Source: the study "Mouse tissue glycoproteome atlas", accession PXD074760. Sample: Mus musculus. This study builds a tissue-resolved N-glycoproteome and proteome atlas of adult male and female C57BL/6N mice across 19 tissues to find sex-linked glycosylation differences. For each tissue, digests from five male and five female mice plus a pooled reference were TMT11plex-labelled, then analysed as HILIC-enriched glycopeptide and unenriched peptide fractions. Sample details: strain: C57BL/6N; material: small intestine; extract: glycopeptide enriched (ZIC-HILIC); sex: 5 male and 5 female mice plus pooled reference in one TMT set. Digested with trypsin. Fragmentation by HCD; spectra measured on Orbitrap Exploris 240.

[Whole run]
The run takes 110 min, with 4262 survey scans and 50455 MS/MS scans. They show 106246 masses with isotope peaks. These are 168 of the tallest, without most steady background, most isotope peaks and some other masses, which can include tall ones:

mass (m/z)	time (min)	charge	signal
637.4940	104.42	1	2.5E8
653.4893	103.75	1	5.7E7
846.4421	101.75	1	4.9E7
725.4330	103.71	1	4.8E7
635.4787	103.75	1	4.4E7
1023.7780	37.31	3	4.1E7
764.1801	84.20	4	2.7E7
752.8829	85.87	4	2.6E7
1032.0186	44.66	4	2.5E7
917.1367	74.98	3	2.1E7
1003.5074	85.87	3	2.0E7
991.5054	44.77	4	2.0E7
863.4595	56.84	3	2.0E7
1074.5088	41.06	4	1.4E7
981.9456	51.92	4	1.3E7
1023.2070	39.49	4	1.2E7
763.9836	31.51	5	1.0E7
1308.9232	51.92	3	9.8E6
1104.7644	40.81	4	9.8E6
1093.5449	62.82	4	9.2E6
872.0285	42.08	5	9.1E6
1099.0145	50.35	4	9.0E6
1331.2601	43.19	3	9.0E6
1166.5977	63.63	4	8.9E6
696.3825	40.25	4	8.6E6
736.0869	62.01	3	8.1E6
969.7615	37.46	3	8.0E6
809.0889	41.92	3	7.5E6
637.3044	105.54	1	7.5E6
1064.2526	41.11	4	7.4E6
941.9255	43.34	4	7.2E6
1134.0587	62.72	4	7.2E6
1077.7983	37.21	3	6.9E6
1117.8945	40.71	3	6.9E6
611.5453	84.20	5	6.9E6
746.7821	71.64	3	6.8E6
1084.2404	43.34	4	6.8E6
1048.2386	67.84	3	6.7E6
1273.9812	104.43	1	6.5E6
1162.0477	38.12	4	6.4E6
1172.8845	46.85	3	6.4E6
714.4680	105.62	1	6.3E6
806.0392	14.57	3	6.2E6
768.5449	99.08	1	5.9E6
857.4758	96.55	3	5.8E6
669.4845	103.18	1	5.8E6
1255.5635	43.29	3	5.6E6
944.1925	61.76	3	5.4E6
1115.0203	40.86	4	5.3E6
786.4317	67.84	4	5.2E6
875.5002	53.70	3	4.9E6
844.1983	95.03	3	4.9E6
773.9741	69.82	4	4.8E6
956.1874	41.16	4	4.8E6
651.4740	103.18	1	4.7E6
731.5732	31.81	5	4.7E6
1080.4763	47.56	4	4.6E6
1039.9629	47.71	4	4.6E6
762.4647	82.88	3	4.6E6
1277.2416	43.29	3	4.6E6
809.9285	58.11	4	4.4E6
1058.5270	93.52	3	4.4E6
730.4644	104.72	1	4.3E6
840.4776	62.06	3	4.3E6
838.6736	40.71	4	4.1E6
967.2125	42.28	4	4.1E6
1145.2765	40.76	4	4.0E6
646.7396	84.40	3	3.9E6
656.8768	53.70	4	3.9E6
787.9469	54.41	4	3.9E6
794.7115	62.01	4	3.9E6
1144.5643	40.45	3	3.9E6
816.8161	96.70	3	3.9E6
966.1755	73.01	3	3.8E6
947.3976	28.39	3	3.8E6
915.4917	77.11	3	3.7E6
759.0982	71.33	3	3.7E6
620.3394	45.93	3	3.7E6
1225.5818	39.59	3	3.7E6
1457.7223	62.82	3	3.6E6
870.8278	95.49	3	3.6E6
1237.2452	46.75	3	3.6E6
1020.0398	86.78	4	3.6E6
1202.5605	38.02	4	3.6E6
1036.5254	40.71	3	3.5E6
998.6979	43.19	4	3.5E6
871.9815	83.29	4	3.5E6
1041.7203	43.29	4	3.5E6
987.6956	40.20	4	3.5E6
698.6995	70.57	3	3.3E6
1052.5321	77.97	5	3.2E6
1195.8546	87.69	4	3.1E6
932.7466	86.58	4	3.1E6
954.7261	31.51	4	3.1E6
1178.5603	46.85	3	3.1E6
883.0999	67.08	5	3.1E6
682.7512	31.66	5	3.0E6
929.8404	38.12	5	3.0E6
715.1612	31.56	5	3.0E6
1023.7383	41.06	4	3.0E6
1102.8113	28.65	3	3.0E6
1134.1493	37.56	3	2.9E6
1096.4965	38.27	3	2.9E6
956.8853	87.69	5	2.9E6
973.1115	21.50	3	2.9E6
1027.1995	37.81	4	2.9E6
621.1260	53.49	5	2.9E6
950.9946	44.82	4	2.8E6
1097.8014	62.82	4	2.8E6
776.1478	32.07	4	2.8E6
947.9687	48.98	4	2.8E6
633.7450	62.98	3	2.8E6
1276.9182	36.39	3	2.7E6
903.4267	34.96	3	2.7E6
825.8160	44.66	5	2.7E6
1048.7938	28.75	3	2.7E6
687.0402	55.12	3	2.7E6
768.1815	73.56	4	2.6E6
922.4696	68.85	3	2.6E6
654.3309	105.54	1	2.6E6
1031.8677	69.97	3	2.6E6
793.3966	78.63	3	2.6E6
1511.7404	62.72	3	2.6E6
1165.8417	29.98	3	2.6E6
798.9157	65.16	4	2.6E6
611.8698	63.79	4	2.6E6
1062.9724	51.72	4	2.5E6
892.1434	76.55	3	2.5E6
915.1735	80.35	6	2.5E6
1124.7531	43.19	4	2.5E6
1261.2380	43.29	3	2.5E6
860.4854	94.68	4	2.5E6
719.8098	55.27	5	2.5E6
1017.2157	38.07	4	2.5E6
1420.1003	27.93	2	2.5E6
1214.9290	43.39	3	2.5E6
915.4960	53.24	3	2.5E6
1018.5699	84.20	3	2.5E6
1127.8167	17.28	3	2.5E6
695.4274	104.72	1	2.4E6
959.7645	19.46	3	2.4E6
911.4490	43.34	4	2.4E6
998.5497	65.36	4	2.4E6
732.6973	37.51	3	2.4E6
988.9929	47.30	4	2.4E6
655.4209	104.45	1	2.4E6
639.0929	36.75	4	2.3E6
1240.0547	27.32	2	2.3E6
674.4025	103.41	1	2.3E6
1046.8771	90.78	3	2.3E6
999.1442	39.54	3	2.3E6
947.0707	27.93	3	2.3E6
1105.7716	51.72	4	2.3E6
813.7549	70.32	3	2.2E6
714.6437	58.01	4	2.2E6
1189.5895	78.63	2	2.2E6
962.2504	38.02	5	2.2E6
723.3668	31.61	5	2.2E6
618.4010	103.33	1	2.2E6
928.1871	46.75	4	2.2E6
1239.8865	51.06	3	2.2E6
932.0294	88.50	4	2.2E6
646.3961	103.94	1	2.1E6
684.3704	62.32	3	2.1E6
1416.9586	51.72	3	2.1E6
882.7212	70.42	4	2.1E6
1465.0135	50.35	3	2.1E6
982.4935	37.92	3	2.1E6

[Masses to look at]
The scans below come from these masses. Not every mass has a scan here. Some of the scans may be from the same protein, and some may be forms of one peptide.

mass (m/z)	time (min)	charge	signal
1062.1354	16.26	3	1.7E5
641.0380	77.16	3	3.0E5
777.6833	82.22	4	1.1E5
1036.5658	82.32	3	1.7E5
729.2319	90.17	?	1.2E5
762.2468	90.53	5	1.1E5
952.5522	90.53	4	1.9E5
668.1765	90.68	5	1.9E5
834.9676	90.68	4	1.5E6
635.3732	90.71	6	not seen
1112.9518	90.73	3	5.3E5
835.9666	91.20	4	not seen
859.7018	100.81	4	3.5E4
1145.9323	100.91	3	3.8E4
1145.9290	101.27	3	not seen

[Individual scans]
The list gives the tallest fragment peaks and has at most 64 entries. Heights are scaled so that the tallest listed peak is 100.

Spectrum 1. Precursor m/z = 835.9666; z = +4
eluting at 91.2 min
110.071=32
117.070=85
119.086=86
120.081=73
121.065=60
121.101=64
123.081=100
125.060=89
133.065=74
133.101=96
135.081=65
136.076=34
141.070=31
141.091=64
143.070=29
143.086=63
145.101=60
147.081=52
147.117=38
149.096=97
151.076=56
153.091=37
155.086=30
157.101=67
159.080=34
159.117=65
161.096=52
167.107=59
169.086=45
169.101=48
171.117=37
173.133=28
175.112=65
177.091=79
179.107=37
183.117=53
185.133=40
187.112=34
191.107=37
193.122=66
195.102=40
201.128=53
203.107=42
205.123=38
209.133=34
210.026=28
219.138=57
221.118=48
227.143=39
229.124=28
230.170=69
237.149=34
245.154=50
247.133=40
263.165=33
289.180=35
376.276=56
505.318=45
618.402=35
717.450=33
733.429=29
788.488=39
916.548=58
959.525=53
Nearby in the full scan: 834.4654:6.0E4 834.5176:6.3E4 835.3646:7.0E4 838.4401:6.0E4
Match: [TMT6plex]-W[Trp->Kynurenin]LLAAAGVEFEEK[TMT6plex]FIQSPEDLEK[TMT6plex], 35%
Source protein: Glutathione S-transferase A1 (Gsta1, P13745) (or a close relative), if the peptide is right
Ions assigned: 120.08 -> F immonium, 230.17 -> cleaved tag, 376.28 -> y1, 505.32 -> y2, 618.40 -> y3, 717.45 -> b4, 733.43 -> y4, 788.49 -> b5, 916.55 -> b7, 959.53 -> y6

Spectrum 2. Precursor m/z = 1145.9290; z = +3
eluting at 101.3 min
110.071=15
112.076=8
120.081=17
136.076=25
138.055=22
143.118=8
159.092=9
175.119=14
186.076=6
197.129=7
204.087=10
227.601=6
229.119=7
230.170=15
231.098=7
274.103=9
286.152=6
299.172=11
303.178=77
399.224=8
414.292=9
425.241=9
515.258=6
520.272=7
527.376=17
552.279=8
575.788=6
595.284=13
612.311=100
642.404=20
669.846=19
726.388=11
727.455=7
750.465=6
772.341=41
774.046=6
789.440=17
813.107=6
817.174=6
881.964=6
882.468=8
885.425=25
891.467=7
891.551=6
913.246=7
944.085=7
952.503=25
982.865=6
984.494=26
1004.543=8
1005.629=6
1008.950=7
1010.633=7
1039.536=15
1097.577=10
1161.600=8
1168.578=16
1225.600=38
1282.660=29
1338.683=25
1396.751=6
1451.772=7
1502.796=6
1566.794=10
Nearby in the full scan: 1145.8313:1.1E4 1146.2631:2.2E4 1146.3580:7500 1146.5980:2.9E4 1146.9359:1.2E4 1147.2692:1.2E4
Match: [TMT6plex]-ALIDM[Oxidation]YSEGILDLTEMIGQLVLC[Carbamidomethyl]PPDQR, 99%
Source protein: Glutathione S-transferase A1 (Gsta1, P13745)
Ions assigned: 136.08 -> Y immonium, 175.12 -> y1, 229.12 -> int ID, 230.17 -> cleaved tag, 231.10 -> int TE, 274.10 -> int SEG, 286.15 -> y2-NH3, 299.17 -> int IGQ, 303.18 -> y2, 399.22 -> int GILD, 414.29 -> b2, 515.26 -> y4, 527.38 -> b3, 595.28 -> y5-NH3, 612.31 -> y5, 642.40 -> b4, 772.34 -> y6, 789.44 -> b5, 885.43 -> y7, 952.50 -> b6, 984.49 -> y8, 1039.54 -> b7, 1097.58 -> y9, 1161.60 -> b9-CH4SO, 1168.58 -> b8, 1225.60 -> b9, 1282.66 -> y11, 1338.68 -> b10, 1451.77 -> b11, 1502.80 -> b12-CH4SO, 1566.79 -> b12

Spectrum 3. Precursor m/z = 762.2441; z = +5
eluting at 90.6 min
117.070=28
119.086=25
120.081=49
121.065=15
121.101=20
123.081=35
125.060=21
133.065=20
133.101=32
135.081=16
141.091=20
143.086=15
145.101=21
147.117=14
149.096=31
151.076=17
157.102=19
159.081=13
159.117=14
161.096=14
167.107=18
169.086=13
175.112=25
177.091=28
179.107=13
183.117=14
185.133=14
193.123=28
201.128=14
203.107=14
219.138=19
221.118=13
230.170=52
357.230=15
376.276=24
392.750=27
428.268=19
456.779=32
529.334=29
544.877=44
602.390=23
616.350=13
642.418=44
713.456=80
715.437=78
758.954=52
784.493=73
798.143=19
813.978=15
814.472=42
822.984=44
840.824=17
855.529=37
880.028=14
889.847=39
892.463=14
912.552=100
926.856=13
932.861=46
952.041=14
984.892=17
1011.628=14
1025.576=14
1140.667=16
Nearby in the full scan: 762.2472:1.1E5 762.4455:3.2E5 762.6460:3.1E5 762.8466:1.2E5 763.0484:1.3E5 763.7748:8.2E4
Match: [TMT6plex]-WLLAAAGVEFEEK[TMT6plex]FIQSPEDLEK[TMT6plex]LK[TMT6plex], 99%
Source protein: Glutathione S-transferase A1 (Gsta1, P13745) (or a close relative)
Ions assigned: 120.08 -> F immonium, 230.17 -> cleaved tag, 376.28 -> y1, 529.33 -> b2, 544.88 -> y5^2+, 602.39 -> y6^2+, 616.35 -> int EEK[TMT6plex], 642.42 -> b3, 713.46 -> b4, 715.44 -> y8^2+, 758.95 -> y9^2+, 784.49 -> b5, 813.98 -> y10-H2O^2+, 814.47 -> y10-NH3^2+, 822.98 -> y10^2+, 840.82 -> y15^3+, 855.53 -> b6, 889.85 -> y16^3+, 912.55 -> b7, 932.86 -> y17^3+, 952.04 -> b13^2+, 984.89 -> y19^3+, 1011.63 -> b8, 1025.58 -> b14^2+, 1140.67 -> b9

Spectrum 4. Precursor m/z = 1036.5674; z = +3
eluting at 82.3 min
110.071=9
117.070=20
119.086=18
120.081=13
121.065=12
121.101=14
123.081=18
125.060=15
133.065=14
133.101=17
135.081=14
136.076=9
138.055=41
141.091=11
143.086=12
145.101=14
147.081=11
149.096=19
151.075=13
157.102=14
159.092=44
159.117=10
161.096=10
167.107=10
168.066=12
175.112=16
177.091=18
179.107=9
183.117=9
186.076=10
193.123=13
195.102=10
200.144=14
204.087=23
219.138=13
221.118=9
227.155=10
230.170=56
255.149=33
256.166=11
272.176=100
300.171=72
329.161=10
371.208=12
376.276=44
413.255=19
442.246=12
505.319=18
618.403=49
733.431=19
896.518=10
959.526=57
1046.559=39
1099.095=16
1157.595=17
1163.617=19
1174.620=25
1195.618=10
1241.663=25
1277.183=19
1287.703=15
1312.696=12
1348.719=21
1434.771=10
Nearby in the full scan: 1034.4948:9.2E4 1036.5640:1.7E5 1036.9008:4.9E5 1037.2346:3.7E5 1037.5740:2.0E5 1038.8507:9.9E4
Match: WLLAAAGVEFEEK[TMT6plex]FIQSPEDLEK[TMT6plex], 99%
Source protein: Glutathione S-transferase A1 (Gsta1, P13745) (or a close relative)
Ions assigned: 120.08 -> F immonium, 159.09 -> W immonium, 230.17 -> cleaved tag, 256.17 -> int LAA, 272.18 -> a2, 300.17 -> b2, 376.28 -> y1, 413.26 -> b3, 505.32 -> y2, 618.40 -> y3, 733.43 -> y4, 896.52 -> y11^2+, 959.53 -> y6, 1046.56 -> y7, 1099.10 -> y14^2+, 1157.60 -> y8-NH3, 1163.62 -> y15^2+, 1174.62 -> y8, 1241.66 -> y17^2+, 1277.18 -> y18^2+, 1287.70 -> y9, 1312.70 -> y19^2+, 1434.77 -> y10

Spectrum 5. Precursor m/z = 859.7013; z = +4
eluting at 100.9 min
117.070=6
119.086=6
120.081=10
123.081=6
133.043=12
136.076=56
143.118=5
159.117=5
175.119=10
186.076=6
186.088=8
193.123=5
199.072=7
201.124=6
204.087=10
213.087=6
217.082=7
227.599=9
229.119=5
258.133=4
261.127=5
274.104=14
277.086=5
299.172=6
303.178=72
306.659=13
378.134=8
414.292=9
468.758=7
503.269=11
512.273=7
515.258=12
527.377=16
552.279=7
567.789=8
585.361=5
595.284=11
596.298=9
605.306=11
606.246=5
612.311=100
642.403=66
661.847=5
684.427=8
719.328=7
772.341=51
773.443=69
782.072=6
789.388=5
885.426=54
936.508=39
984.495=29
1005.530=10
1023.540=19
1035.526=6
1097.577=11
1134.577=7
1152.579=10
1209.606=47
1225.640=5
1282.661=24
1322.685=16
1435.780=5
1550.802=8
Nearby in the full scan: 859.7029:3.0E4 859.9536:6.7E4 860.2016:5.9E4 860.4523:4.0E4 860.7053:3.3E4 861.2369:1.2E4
Same neutral mass as scan 2, in a different charge state and at about the same time. A modification may sit on another residue here, which would move the fragments between the two sites. The peaks in common include that scan's y2, y4, y5, y6, y7, y8, y9 and y11.
Match: [TMT6plex]-ALIDMYSEGILDLTEM[Oxidation]IGQLVLC[Carbamidomethyl]PPDQR, 99%
Source protein: Glutathione S-transferase A1 (Gsta1, P13745)
Ions assigned: 133.04 -> C(cam) immonium, 136.08 -> Y immonium, 175.12 -> y1, 186.09 -> int GQ, 199.07 -> int SE-H2O, 201.12 -> int ID-CO, 213.09 -> int PD, 217.08 -> int SE, 229.12 -> int ID, 258.13 -> y4^2+, 261.13 -> int M[Oxidation]I, 274.10 -> int SEG, 277.09 -> int EM[Oxidation], 299.17 -> int IGQ, 303.18 -> y2, 306.66 -> y5^2+, 378.13 -> int TEM[Oxidation], 414.29 -> b2, 515.26 -> y4, 527.38 -> b3, 595.28 -> y5-NH3, 612.31 -> y5, 642.40 -> b4, 772.34 -> y6, 773.44 -> b5, 885.43 -> y7, 936.51 -> b6, 984.50 -> y8, 1005.53 -> b7-H2O, 1023.54 -> b7, 1097.58 -> y9, 1134.58 -> b8-H2O, 1152.58 -> b8, 1209.61 -> b9, 1225.64 -> y10, 1282.66 -> y11, 1322.69 -> b10, 1435.78 -> b11, 1550.80 -> b12

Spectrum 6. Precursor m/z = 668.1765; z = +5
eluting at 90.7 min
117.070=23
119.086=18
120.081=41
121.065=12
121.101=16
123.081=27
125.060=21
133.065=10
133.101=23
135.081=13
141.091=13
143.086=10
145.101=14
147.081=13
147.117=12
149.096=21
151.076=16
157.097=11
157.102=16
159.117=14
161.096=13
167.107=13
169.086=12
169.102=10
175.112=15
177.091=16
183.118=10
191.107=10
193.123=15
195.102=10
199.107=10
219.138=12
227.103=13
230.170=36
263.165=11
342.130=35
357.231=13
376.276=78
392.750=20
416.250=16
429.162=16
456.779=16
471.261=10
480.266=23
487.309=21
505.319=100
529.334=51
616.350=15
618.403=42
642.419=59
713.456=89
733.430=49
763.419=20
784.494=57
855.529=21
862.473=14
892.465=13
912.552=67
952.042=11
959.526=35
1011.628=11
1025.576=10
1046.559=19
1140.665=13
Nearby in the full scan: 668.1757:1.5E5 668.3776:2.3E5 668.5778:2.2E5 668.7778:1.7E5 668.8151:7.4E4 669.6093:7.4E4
Against scan 4, this peptide measures about 229.17 Da heavier. Shared peaks include that scan's y1, y2, y3, y4, y6 and y7. Moved by the same mass: that scan's b2 to 529.33, b3 to 642.42.
Match: [TMT6plex]-WLLAAAGVEFEEK[TMT6plex]FIQSPEDLEK[TMT6plex], 99%
Source protein: Glutathione S-transferase A1 (Gsta1, P13745) (or a close relative)
Ions assigned: 120.08 -> F immonium, 157.10 -> int GV, 199.11 -> int PE-CO, 227.10 -> int PE, 230.17 -> cleaved tag, 342.13 -> int PED, 376.28 -> y1, 416.25 -> b1, 429.16 -> int SPED, 471.26 -> y6-H2O^2+, 480.27 -> y6^2+, 487.31 -> y2-H2O, 505.32 -> y2, 529.33 -> b2, 616.35 -> int EEK[TMT6plex], 618.40 -> y3, 642.42 -> b3, 713.46 -> b4, 733.43 -> y4, 763.42 -> int FEEK[TMT6plex], 784.49 -> b5, 855.53 -> b6, 862.47 -> y5, 912.55 -> b7, 952.04 -> b13^2+, 959.53 -> y6, 1011.63 -> b8, 1025.58 -> b14^2+, 1046.56 -> y7, 1140.67 -> b9

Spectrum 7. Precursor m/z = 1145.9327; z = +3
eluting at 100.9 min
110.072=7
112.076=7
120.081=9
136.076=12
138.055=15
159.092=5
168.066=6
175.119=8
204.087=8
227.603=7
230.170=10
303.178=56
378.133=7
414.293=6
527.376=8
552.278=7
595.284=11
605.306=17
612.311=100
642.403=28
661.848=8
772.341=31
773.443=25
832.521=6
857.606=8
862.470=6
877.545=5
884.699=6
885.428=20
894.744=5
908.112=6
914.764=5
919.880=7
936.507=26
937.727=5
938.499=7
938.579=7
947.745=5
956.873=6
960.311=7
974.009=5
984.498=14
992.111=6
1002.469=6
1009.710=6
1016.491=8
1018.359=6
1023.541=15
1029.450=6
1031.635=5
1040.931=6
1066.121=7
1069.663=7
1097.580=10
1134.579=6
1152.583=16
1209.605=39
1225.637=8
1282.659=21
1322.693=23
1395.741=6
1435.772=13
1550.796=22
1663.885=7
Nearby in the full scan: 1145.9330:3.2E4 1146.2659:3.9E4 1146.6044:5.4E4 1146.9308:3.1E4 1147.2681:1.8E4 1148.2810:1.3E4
Same neutral mass as scan 5, at another charge and at about the same time. Shared peaks include scan 5's y2, y5, y6, y7, y8, y9, y10 and y11.
Match: [TMT6plex]-ALIDMYSEGILDLTEM[Oxidation]IGQLVLC[Carbamidomethyl]PPDQR, 99%
Source protein: Glutathione S-transferase A1 (Gsta1, P13745)
Ions assigned: 136.08 -> Y immonium, 175.12 -> y1, 230.17 -> cleaved tag, 303.18 -> y2, 378.13 -> int TEM[Oxidation], 414.29 -> b2, 527.38 -> b3, 595.28 -> y5-NH3, 612.31 -> y5, 642.40 -> b4, 772.34 -> y6, 773.44 -> b5, 885.43 -> y7, 936.51 -> b6, 984.50 -> y8, 1023.54 -> b7, 1097.58 -> y9, 1134.58 -> b8-H2O, 1152.58 -> b8, 1209.61 -> b9, 1225.64 -> y10, 1282.66 -> y11, 1322.69 -> b10, 1395.74 -> y12, 1435.77 -> b11, 1550.80 -> b12, 1663.89 -> b13

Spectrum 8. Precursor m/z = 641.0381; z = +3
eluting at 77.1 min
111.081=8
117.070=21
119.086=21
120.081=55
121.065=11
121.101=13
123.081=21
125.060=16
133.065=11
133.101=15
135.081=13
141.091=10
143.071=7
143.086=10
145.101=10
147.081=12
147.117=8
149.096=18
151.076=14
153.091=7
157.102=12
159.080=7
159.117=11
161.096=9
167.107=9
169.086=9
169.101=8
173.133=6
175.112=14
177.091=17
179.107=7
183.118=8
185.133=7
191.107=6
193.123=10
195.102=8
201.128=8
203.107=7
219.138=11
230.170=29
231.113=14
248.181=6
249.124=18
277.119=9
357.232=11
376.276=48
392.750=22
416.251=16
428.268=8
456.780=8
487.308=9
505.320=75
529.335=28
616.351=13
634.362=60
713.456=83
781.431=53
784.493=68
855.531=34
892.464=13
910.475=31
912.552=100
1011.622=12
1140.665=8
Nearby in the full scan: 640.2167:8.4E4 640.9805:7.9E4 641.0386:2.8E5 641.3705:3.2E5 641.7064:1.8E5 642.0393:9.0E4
Compared with scan 6, the neutral mass is about 1415.75 Da lighter. The peaks in common include scan 6's b4, b5, b6, b7, b8, b9, y1 and y2.
Match: [TMT6plex]-WLLAAAGVEFEEK[TMT6plex], 99%
Source protein: Glutathione S-transferase A1 (Gsta1, P13745) (or a close relative)
Ions assigned: 120.08 -> F immonium, 230.17 -> cleaved tag, 249.12 -> int EF-CO, 277.12 -> int EF, 376.28 -> y1, 416.25 -> b1, 487.31 -> y2-H2O, 505.32 -> y2, 529.34 -> b2, 616.35 -> y3-H2O, 634.36 -> y3, 713.46 -> b4, 781.43 -> y4, 784.49 -> b5, 855.53 -> b6, 892.46 -> y5-H2O, 910.48 -> y5, 912.55 -> b7, 1011.62 -> b8, 1140.67 -> b9

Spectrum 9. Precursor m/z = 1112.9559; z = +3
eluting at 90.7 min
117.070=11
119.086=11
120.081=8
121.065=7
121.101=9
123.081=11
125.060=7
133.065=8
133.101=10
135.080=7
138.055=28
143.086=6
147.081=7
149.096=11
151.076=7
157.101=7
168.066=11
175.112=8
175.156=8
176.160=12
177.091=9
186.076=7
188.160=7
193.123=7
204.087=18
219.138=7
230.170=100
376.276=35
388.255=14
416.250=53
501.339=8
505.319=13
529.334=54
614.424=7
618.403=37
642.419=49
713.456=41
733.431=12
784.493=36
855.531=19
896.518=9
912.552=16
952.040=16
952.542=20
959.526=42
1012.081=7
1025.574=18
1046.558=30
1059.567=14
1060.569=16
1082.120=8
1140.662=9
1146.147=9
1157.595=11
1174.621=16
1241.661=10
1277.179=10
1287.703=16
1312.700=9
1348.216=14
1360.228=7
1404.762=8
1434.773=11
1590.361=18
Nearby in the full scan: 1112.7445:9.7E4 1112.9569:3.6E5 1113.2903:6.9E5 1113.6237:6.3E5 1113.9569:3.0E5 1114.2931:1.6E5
The same neutral mass as scan 6, in a different charge state and at about the same time. Recurring here: that scan's b13^2+, b14^2+, y1, y2, y3, y4, y6 and y7.
Match: [TMT6plex]-WLLAAAGVEFEEK[TMT6plex]FIQSPEDLEK[TMT6plex], 99%
Source protein: Glutathione S-transferase A1 (Gsta1, P13745) (or a close relative)
Ions assigned: 120.08 -> F immonium, 230.17 -> cleaved tag, 376.28 -> y1, 388.26 -> a1, 416.25 -> b1, 501.34 -> a2, 505.32 -> y2, 529.33 -> b2, 614.42 -> a3, 618.40 -> y3, 642.42 -> b3, 713.46 -> b4, 733.43 -> y4, 784.49 -> b5, 855.53 -> b6, 896.52 -> y11^2+, 912.55 -> b7, 952.04 -> b13^2+, 952.54 -> b13^2+ isotope, 959.53 -> y6, 1025.57 -> b14^2+, 1046.56 -> y7, 1082.12 -> b15^2+, 1140.66 -> b9, 1146.15 -> b16^2+, 1157.60 -> y8-NH3, 1174.62 -> y8, 1241.66 -> y17^2+, 1277.18 -> y18^2+, 1287.70 -> y9, 1312.70 -> y19^2+, 1348.22 -> y20^2+, 1360.23 -> b20^2+, 1404.76 -> y21^2+, 1434.77 -> y10

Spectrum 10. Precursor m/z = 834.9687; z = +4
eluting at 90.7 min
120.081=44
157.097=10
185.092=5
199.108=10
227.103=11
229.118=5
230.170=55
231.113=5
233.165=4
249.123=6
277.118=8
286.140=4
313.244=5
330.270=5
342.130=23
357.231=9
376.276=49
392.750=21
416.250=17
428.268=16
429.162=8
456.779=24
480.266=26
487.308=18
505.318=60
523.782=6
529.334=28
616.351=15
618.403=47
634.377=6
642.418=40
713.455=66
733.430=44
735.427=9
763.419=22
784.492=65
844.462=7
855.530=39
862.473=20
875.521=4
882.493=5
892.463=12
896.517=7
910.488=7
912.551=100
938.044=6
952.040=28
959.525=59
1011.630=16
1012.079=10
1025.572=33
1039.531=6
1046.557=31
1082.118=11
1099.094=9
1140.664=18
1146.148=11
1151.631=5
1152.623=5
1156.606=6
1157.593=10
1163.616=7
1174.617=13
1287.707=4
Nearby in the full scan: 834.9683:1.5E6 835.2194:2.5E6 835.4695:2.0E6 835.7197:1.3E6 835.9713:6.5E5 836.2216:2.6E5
Same neutral mass as scan 9, at another charge and at about the same time. Recurring here: scan 9's y1, y2, y3, y4, y6, y7, y8 and y11^2+.
Match: [TMT6plex]-WLLAAAGVEFEEK[TMT6plex]FIQSPEDLEK[TMT6plex], 99%
Source protein: Glutathione S-transferase A1 (Gsta1, P13745) (or a close relative)
Ions assigned: 120.08 -> F immonium, 157.10 -> int GV, 185.09 -> int SP, 199.11 -> int PE-CO, 227.10 -> int PE, 229.12 -> int VE, 230.17 -> cleaved tag, 249.12 -> int EF-CO, 277.12 -> int EF, 286.14 -> int GVE, 342.13 -> int PED, 376.28 -> y1, 416.25 -> b1, 429.16 -> int SPED, 480.27 -> y6^2+, 487.31 -> y2-H2O, 505.32 -> y2, 523.78 -> y7^2+, 529.33 -> b2, 616.35 -> int EEK[TMT6plex], 618.40 -> y3, 634.38 -> int EK[TMT6plex]F, 642.42 -> b3, 713.46 -> b4, 733.43 -> y4, 763.42 -> int FEEK[TMT6plex], 784.49 -> b5, 844.46 -> y5-H2O, 855.53 -> b6, 862.47 -> y5, 896.52 -> y11^2+, 912.55 -> b7, 952.04 -> b13^2+, 959.53 -> y6, 1025.57 -> b14^2+, 1046.56 -> y7, 1082.12 -> b15^2+, 1099.09 -> y14^2+, 1140.66 -> b9, 1146.15 -> b16^2+, 1156.61 -> y8-H2O, 1157.59 -> y8-NH3, 1163.62 -> y15^2+, 1174.62 -> y8

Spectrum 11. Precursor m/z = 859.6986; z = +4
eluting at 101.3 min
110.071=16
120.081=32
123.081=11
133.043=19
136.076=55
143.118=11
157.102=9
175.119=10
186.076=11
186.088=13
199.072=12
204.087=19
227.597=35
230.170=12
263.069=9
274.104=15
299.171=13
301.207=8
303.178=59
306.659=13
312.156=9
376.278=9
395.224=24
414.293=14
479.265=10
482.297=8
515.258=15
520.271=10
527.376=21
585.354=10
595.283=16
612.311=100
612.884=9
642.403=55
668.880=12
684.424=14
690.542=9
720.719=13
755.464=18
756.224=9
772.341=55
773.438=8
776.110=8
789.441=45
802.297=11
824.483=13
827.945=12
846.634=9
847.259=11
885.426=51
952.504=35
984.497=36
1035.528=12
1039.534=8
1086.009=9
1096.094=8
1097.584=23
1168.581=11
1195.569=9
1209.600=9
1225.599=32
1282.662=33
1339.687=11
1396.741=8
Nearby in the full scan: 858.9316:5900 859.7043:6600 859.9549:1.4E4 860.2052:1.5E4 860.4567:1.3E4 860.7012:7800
The same neutral mass as scan 2, in a different charge state and at about the same time. Recurring here: scan 2's y2, y4, y5, y6, y7, y8, y9 and y11.
Match: [TMT6plex]-ALIDM[Oxidation]YSEGILDLTEMIGQLVLC[Carbamidomethyl]PPDQR, 99%
Source protein: Glutathione S-transferase A1 (Gsta1, P13745)
Ions assigned: 133.04 -> C(cam) immonium, 136.08 -> Y immonium, 175.12 -> y1, 186.09 -> int GQ, 230.17 -> cleaved tag, 263.07 -> int DM[Oxidation], 274.10 -> int SEG, 299.17 -> int IGQ, 301.21 -> b1, 303.18 -> y2, 306.66 -> y5^2+, 414.29 -> b2, 515.26 -> y4, 527.38 -> b3, 595.28 -> y5-NH3, 612.31 -> y5, 642.40 -> b4, 772.34 -> y6, 789.44 -> b5, 885.43 -> y7, 952.50 -> b6, 984.50 -> y8, 1039.53 -> b7, 1097.58 -> y9, 1168.58 -> b8, 1225.60 -> b9, 1282.66 -> y11

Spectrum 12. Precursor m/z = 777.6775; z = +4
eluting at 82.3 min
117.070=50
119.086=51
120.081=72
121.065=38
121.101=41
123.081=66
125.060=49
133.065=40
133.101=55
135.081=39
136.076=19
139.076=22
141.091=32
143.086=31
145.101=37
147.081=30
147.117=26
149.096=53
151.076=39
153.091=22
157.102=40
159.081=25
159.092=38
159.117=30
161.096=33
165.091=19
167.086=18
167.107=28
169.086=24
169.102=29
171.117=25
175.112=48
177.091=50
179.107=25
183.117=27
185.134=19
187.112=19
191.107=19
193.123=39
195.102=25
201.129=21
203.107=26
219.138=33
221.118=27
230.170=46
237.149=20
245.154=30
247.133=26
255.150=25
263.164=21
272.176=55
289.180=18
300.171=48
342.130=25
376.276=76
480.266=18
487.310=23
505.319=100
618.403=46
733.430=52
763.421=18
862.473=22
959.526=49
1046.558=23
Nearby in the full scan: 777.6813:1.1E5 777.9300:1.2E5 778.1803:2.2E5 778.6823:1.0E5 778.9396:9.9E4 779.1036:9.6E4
Same neutral mass as scan 4, in a different charge state and at about the same time. Recurring here: that scan's b2, y1, y2, y3, y4, y6 and y7.
Match: WLLAAAGVEFEEK[TMT6plex]FIQSPEDLEK[TMT6plex], 90%
Source protein: Glutathione S-transferase A1 (Gsta1, P13745) (or a close relative)
Ions assigned: 120.08 -> F immonium, 159.09 -> W immonium, 230.17 -> cleaved tag, 272.18 -> a2, 300.17 -> b2, 342.13 -> int PED, 376.28 -> y1, 480.27 -> y6^2+, 487.31 -> y2-H2O, 505.32 -> y2, 618.40 -> y3, 733.43 -> y4, 763.42 -> int FEEK[TMT6plex], 862.47 -> y5, 959.53 -> y6, 1046.56 -> y7

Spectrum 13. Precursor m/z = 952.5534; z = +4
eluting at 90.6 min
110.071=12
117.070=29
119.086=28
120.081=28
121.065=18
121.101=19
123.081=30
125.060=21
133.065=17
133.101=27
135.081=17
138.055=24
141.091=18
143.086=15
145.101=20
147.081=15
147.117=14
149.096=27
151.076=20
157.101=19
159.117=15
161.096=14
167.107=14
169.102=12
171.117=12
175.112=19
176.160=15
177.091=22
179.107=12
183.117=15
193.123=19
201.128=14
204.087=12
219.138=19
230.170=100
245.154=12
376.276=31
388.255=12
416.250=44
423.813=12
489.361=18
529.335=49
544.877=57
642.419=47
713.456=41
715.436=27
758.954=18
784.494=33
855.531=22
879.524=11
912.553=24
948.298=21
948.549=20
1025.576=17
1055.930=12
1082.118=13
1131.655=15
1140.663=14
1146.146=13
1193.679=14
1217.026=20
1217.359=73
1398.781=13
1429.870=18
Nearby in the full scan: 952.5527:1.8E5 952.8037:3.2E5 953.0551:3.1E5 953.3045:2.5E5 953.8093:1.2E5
Same neutral mass as scan 3, in a different charge state and at about the same time. The peaks in common include scan 3's b6, b7, b9, b14^2+, y1, y5^2+, y8^2+ and y9^2+.
Match: [TMT6plex]-WLLAAAGVEFEEK[TMT6plex]FIQSPEDLEK[TMT6plex]LK[TMT6plex], 99%
Source protein: Glutathione S-transferase A1 (Gsta1, P13745) (or a close relative)
Ions assigned: 120.08 -> F immonium, 230.17 -> cleaved tag, 376.28 -> y1, 388.26 -> a1, 416.25 -> b1, 423.81 -> y3^2+, 489.36 -> y2, 529.34 -> b2, 544.88 -> y5^2+, 642.42 -> b3, 713.46 -> b4, 715.44 -> y8^2+, 758.95 -> y9^2+, 784.49 -> b5, 855.53 -> b6, 879.52 -> y11^2+, 912.55 -> b7, 948.30 -> parent-NH3^4+, 948.55 -> parent-NH3^4+ isotope, 1025.58 -> b14^2+, 1055.93 -> y22^3+, 1082.12 -> b15^2+, 1140.66 -> b9, 1146.15 -> b16^2+, 1398.78 -> y17^2+, 1429.87 -> y8

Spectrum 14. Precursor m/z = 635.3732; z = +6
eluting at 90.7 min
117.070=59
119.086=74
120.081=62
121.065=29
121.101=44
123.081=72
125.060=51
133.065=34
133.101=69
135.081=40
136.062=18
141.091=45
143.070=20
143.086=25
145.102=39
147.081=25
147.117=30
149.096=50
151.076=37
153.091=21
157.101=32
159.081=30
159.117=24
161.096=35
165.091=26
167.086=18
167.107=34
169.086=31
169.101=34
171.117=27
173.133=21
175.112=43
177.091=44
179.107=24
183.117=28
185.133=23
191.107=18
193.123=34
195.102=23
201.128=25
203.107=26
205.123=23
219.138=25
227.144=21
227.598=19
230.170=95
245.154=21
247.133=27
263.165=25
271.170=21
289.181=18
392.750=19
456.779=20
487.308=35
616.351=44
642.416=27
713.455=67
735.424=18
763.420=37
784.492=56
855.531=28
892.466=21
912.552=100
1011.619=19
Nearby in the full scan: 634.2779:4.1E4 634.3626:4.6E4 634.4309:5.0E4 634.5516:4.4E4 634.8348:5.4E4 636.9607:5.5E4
Same neutral mass as scan 13, at another charge and at about the same time. The peaks in common include scan 13's b3, b4, b5, b6 and b7.
Match: [TMT6plex]-WLLAAAGVEFEEK[TMT6plex]FIQSPEDLEK[TMT6plex]LK[TMT6plex], 90%
Source protein: Glutathione S-transferase A1 (Gsta1, P13745) (or a close relative)
Ions assigned: 120.08 -> F immonium, 230.17 -> cleaved tag, 642.42 -> b3, 713.46 -> b4, 784.49 -> b5, 855.53 -> b6, 912.55 -> b7, 1011.62 -> b8

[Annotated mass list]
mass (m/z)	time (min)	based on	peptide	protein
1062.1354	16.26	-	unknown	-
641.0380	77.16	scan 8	[TMT6plex]-WLLAAAGVEFEEK[TMT6plex]	Gsta1 (or a close relative)
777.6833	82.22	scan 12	WLLAAAGVEFEEK[TMT6plex]FIQSPEDLEK[TMT6plex]	Gsta1 (or a close relative)
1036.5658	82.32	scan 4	WLLAAAGVEFEEK[TMT6plex]FIQSPEDLEK[TMT6plex]	Gsta1 (or a close relative)
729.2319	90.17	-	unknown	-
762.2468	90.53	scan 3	[TMT6plex]-WLLAAAGVEFEEK[TMT6plex]FIQSPEDLEK[TMT6plex]LK[TMT6plex]	Gsta1 (or a close relative)
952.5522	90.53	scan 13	[TMT6plex]-WLLAAAGVEFEEK[TMT6plex]FIQSPEDLEK[TMT6plex]LK[TMT6plex]	Gsta1 (or a close relative)
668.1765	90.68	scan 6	[TMT6plex]-WLLAAAGVEFEEK[TMT6plex]FIQSPEDLEK[TMT6plex]	Gsta1 (or a close relative)
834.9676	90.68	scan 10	[TMT6plex]-WLLAAAGVEFEEK[TMT6plex]FIQSPEDLEK[TMT6plex]	Gsta1 (or a close relative)
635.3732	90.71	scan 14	[TMT6plex]-WLLAAAGVEFEEK[TMT6plex]FIQSPEDLEK[TMT6plex]LK[TMT6plex]	Gsta1 (or a close relative)
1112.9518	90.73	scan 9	[TMT6plex]-WLLAAAGVEFEEK[TMT6plex]FIQSPEDLEK[TMT6plex]	Gsta1 (or a close relative)
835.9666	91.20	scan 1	[TMT6plex]-W[Trp->Kynurenin]LLAAAGVEFEEK[TMT6plex]FIQSPEDLEK[TMT6plex] (only a guess)	Gsta1 (or a close relative), if the peptide is right
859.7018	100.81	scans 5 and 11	[TMT6plex]-ALIDMYSEGILDLTEM[Oxidation]IGQLVLC[Carbamidomethyl]PPDQR	Gsta1
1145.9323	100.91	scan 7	[TMT6plex]-ALIDMYSEGILDLTEM[Oxidation]IGQLVLC[Carbamidomethyl]PPDQR	Gsta1
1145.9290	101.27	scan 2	[TMT6plex]-ALIDM[Oxidation]YSEGILDLTEMIGQLVLC[Carbamidomethyl]PPDQR	Gsta1

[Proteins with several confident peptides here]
- Scans 2, 3, 4, 5, 6, 7, 8, 9, 10, 11, 12, 13 and 14: 4 peptides of Glutathione S-transferase A1 (Gsta1, P13745). These scans cover residues 21-45 and 90-117 of its 223 residues. 3 of the peptides could also come from a close relative. Scan 1 may belong here too.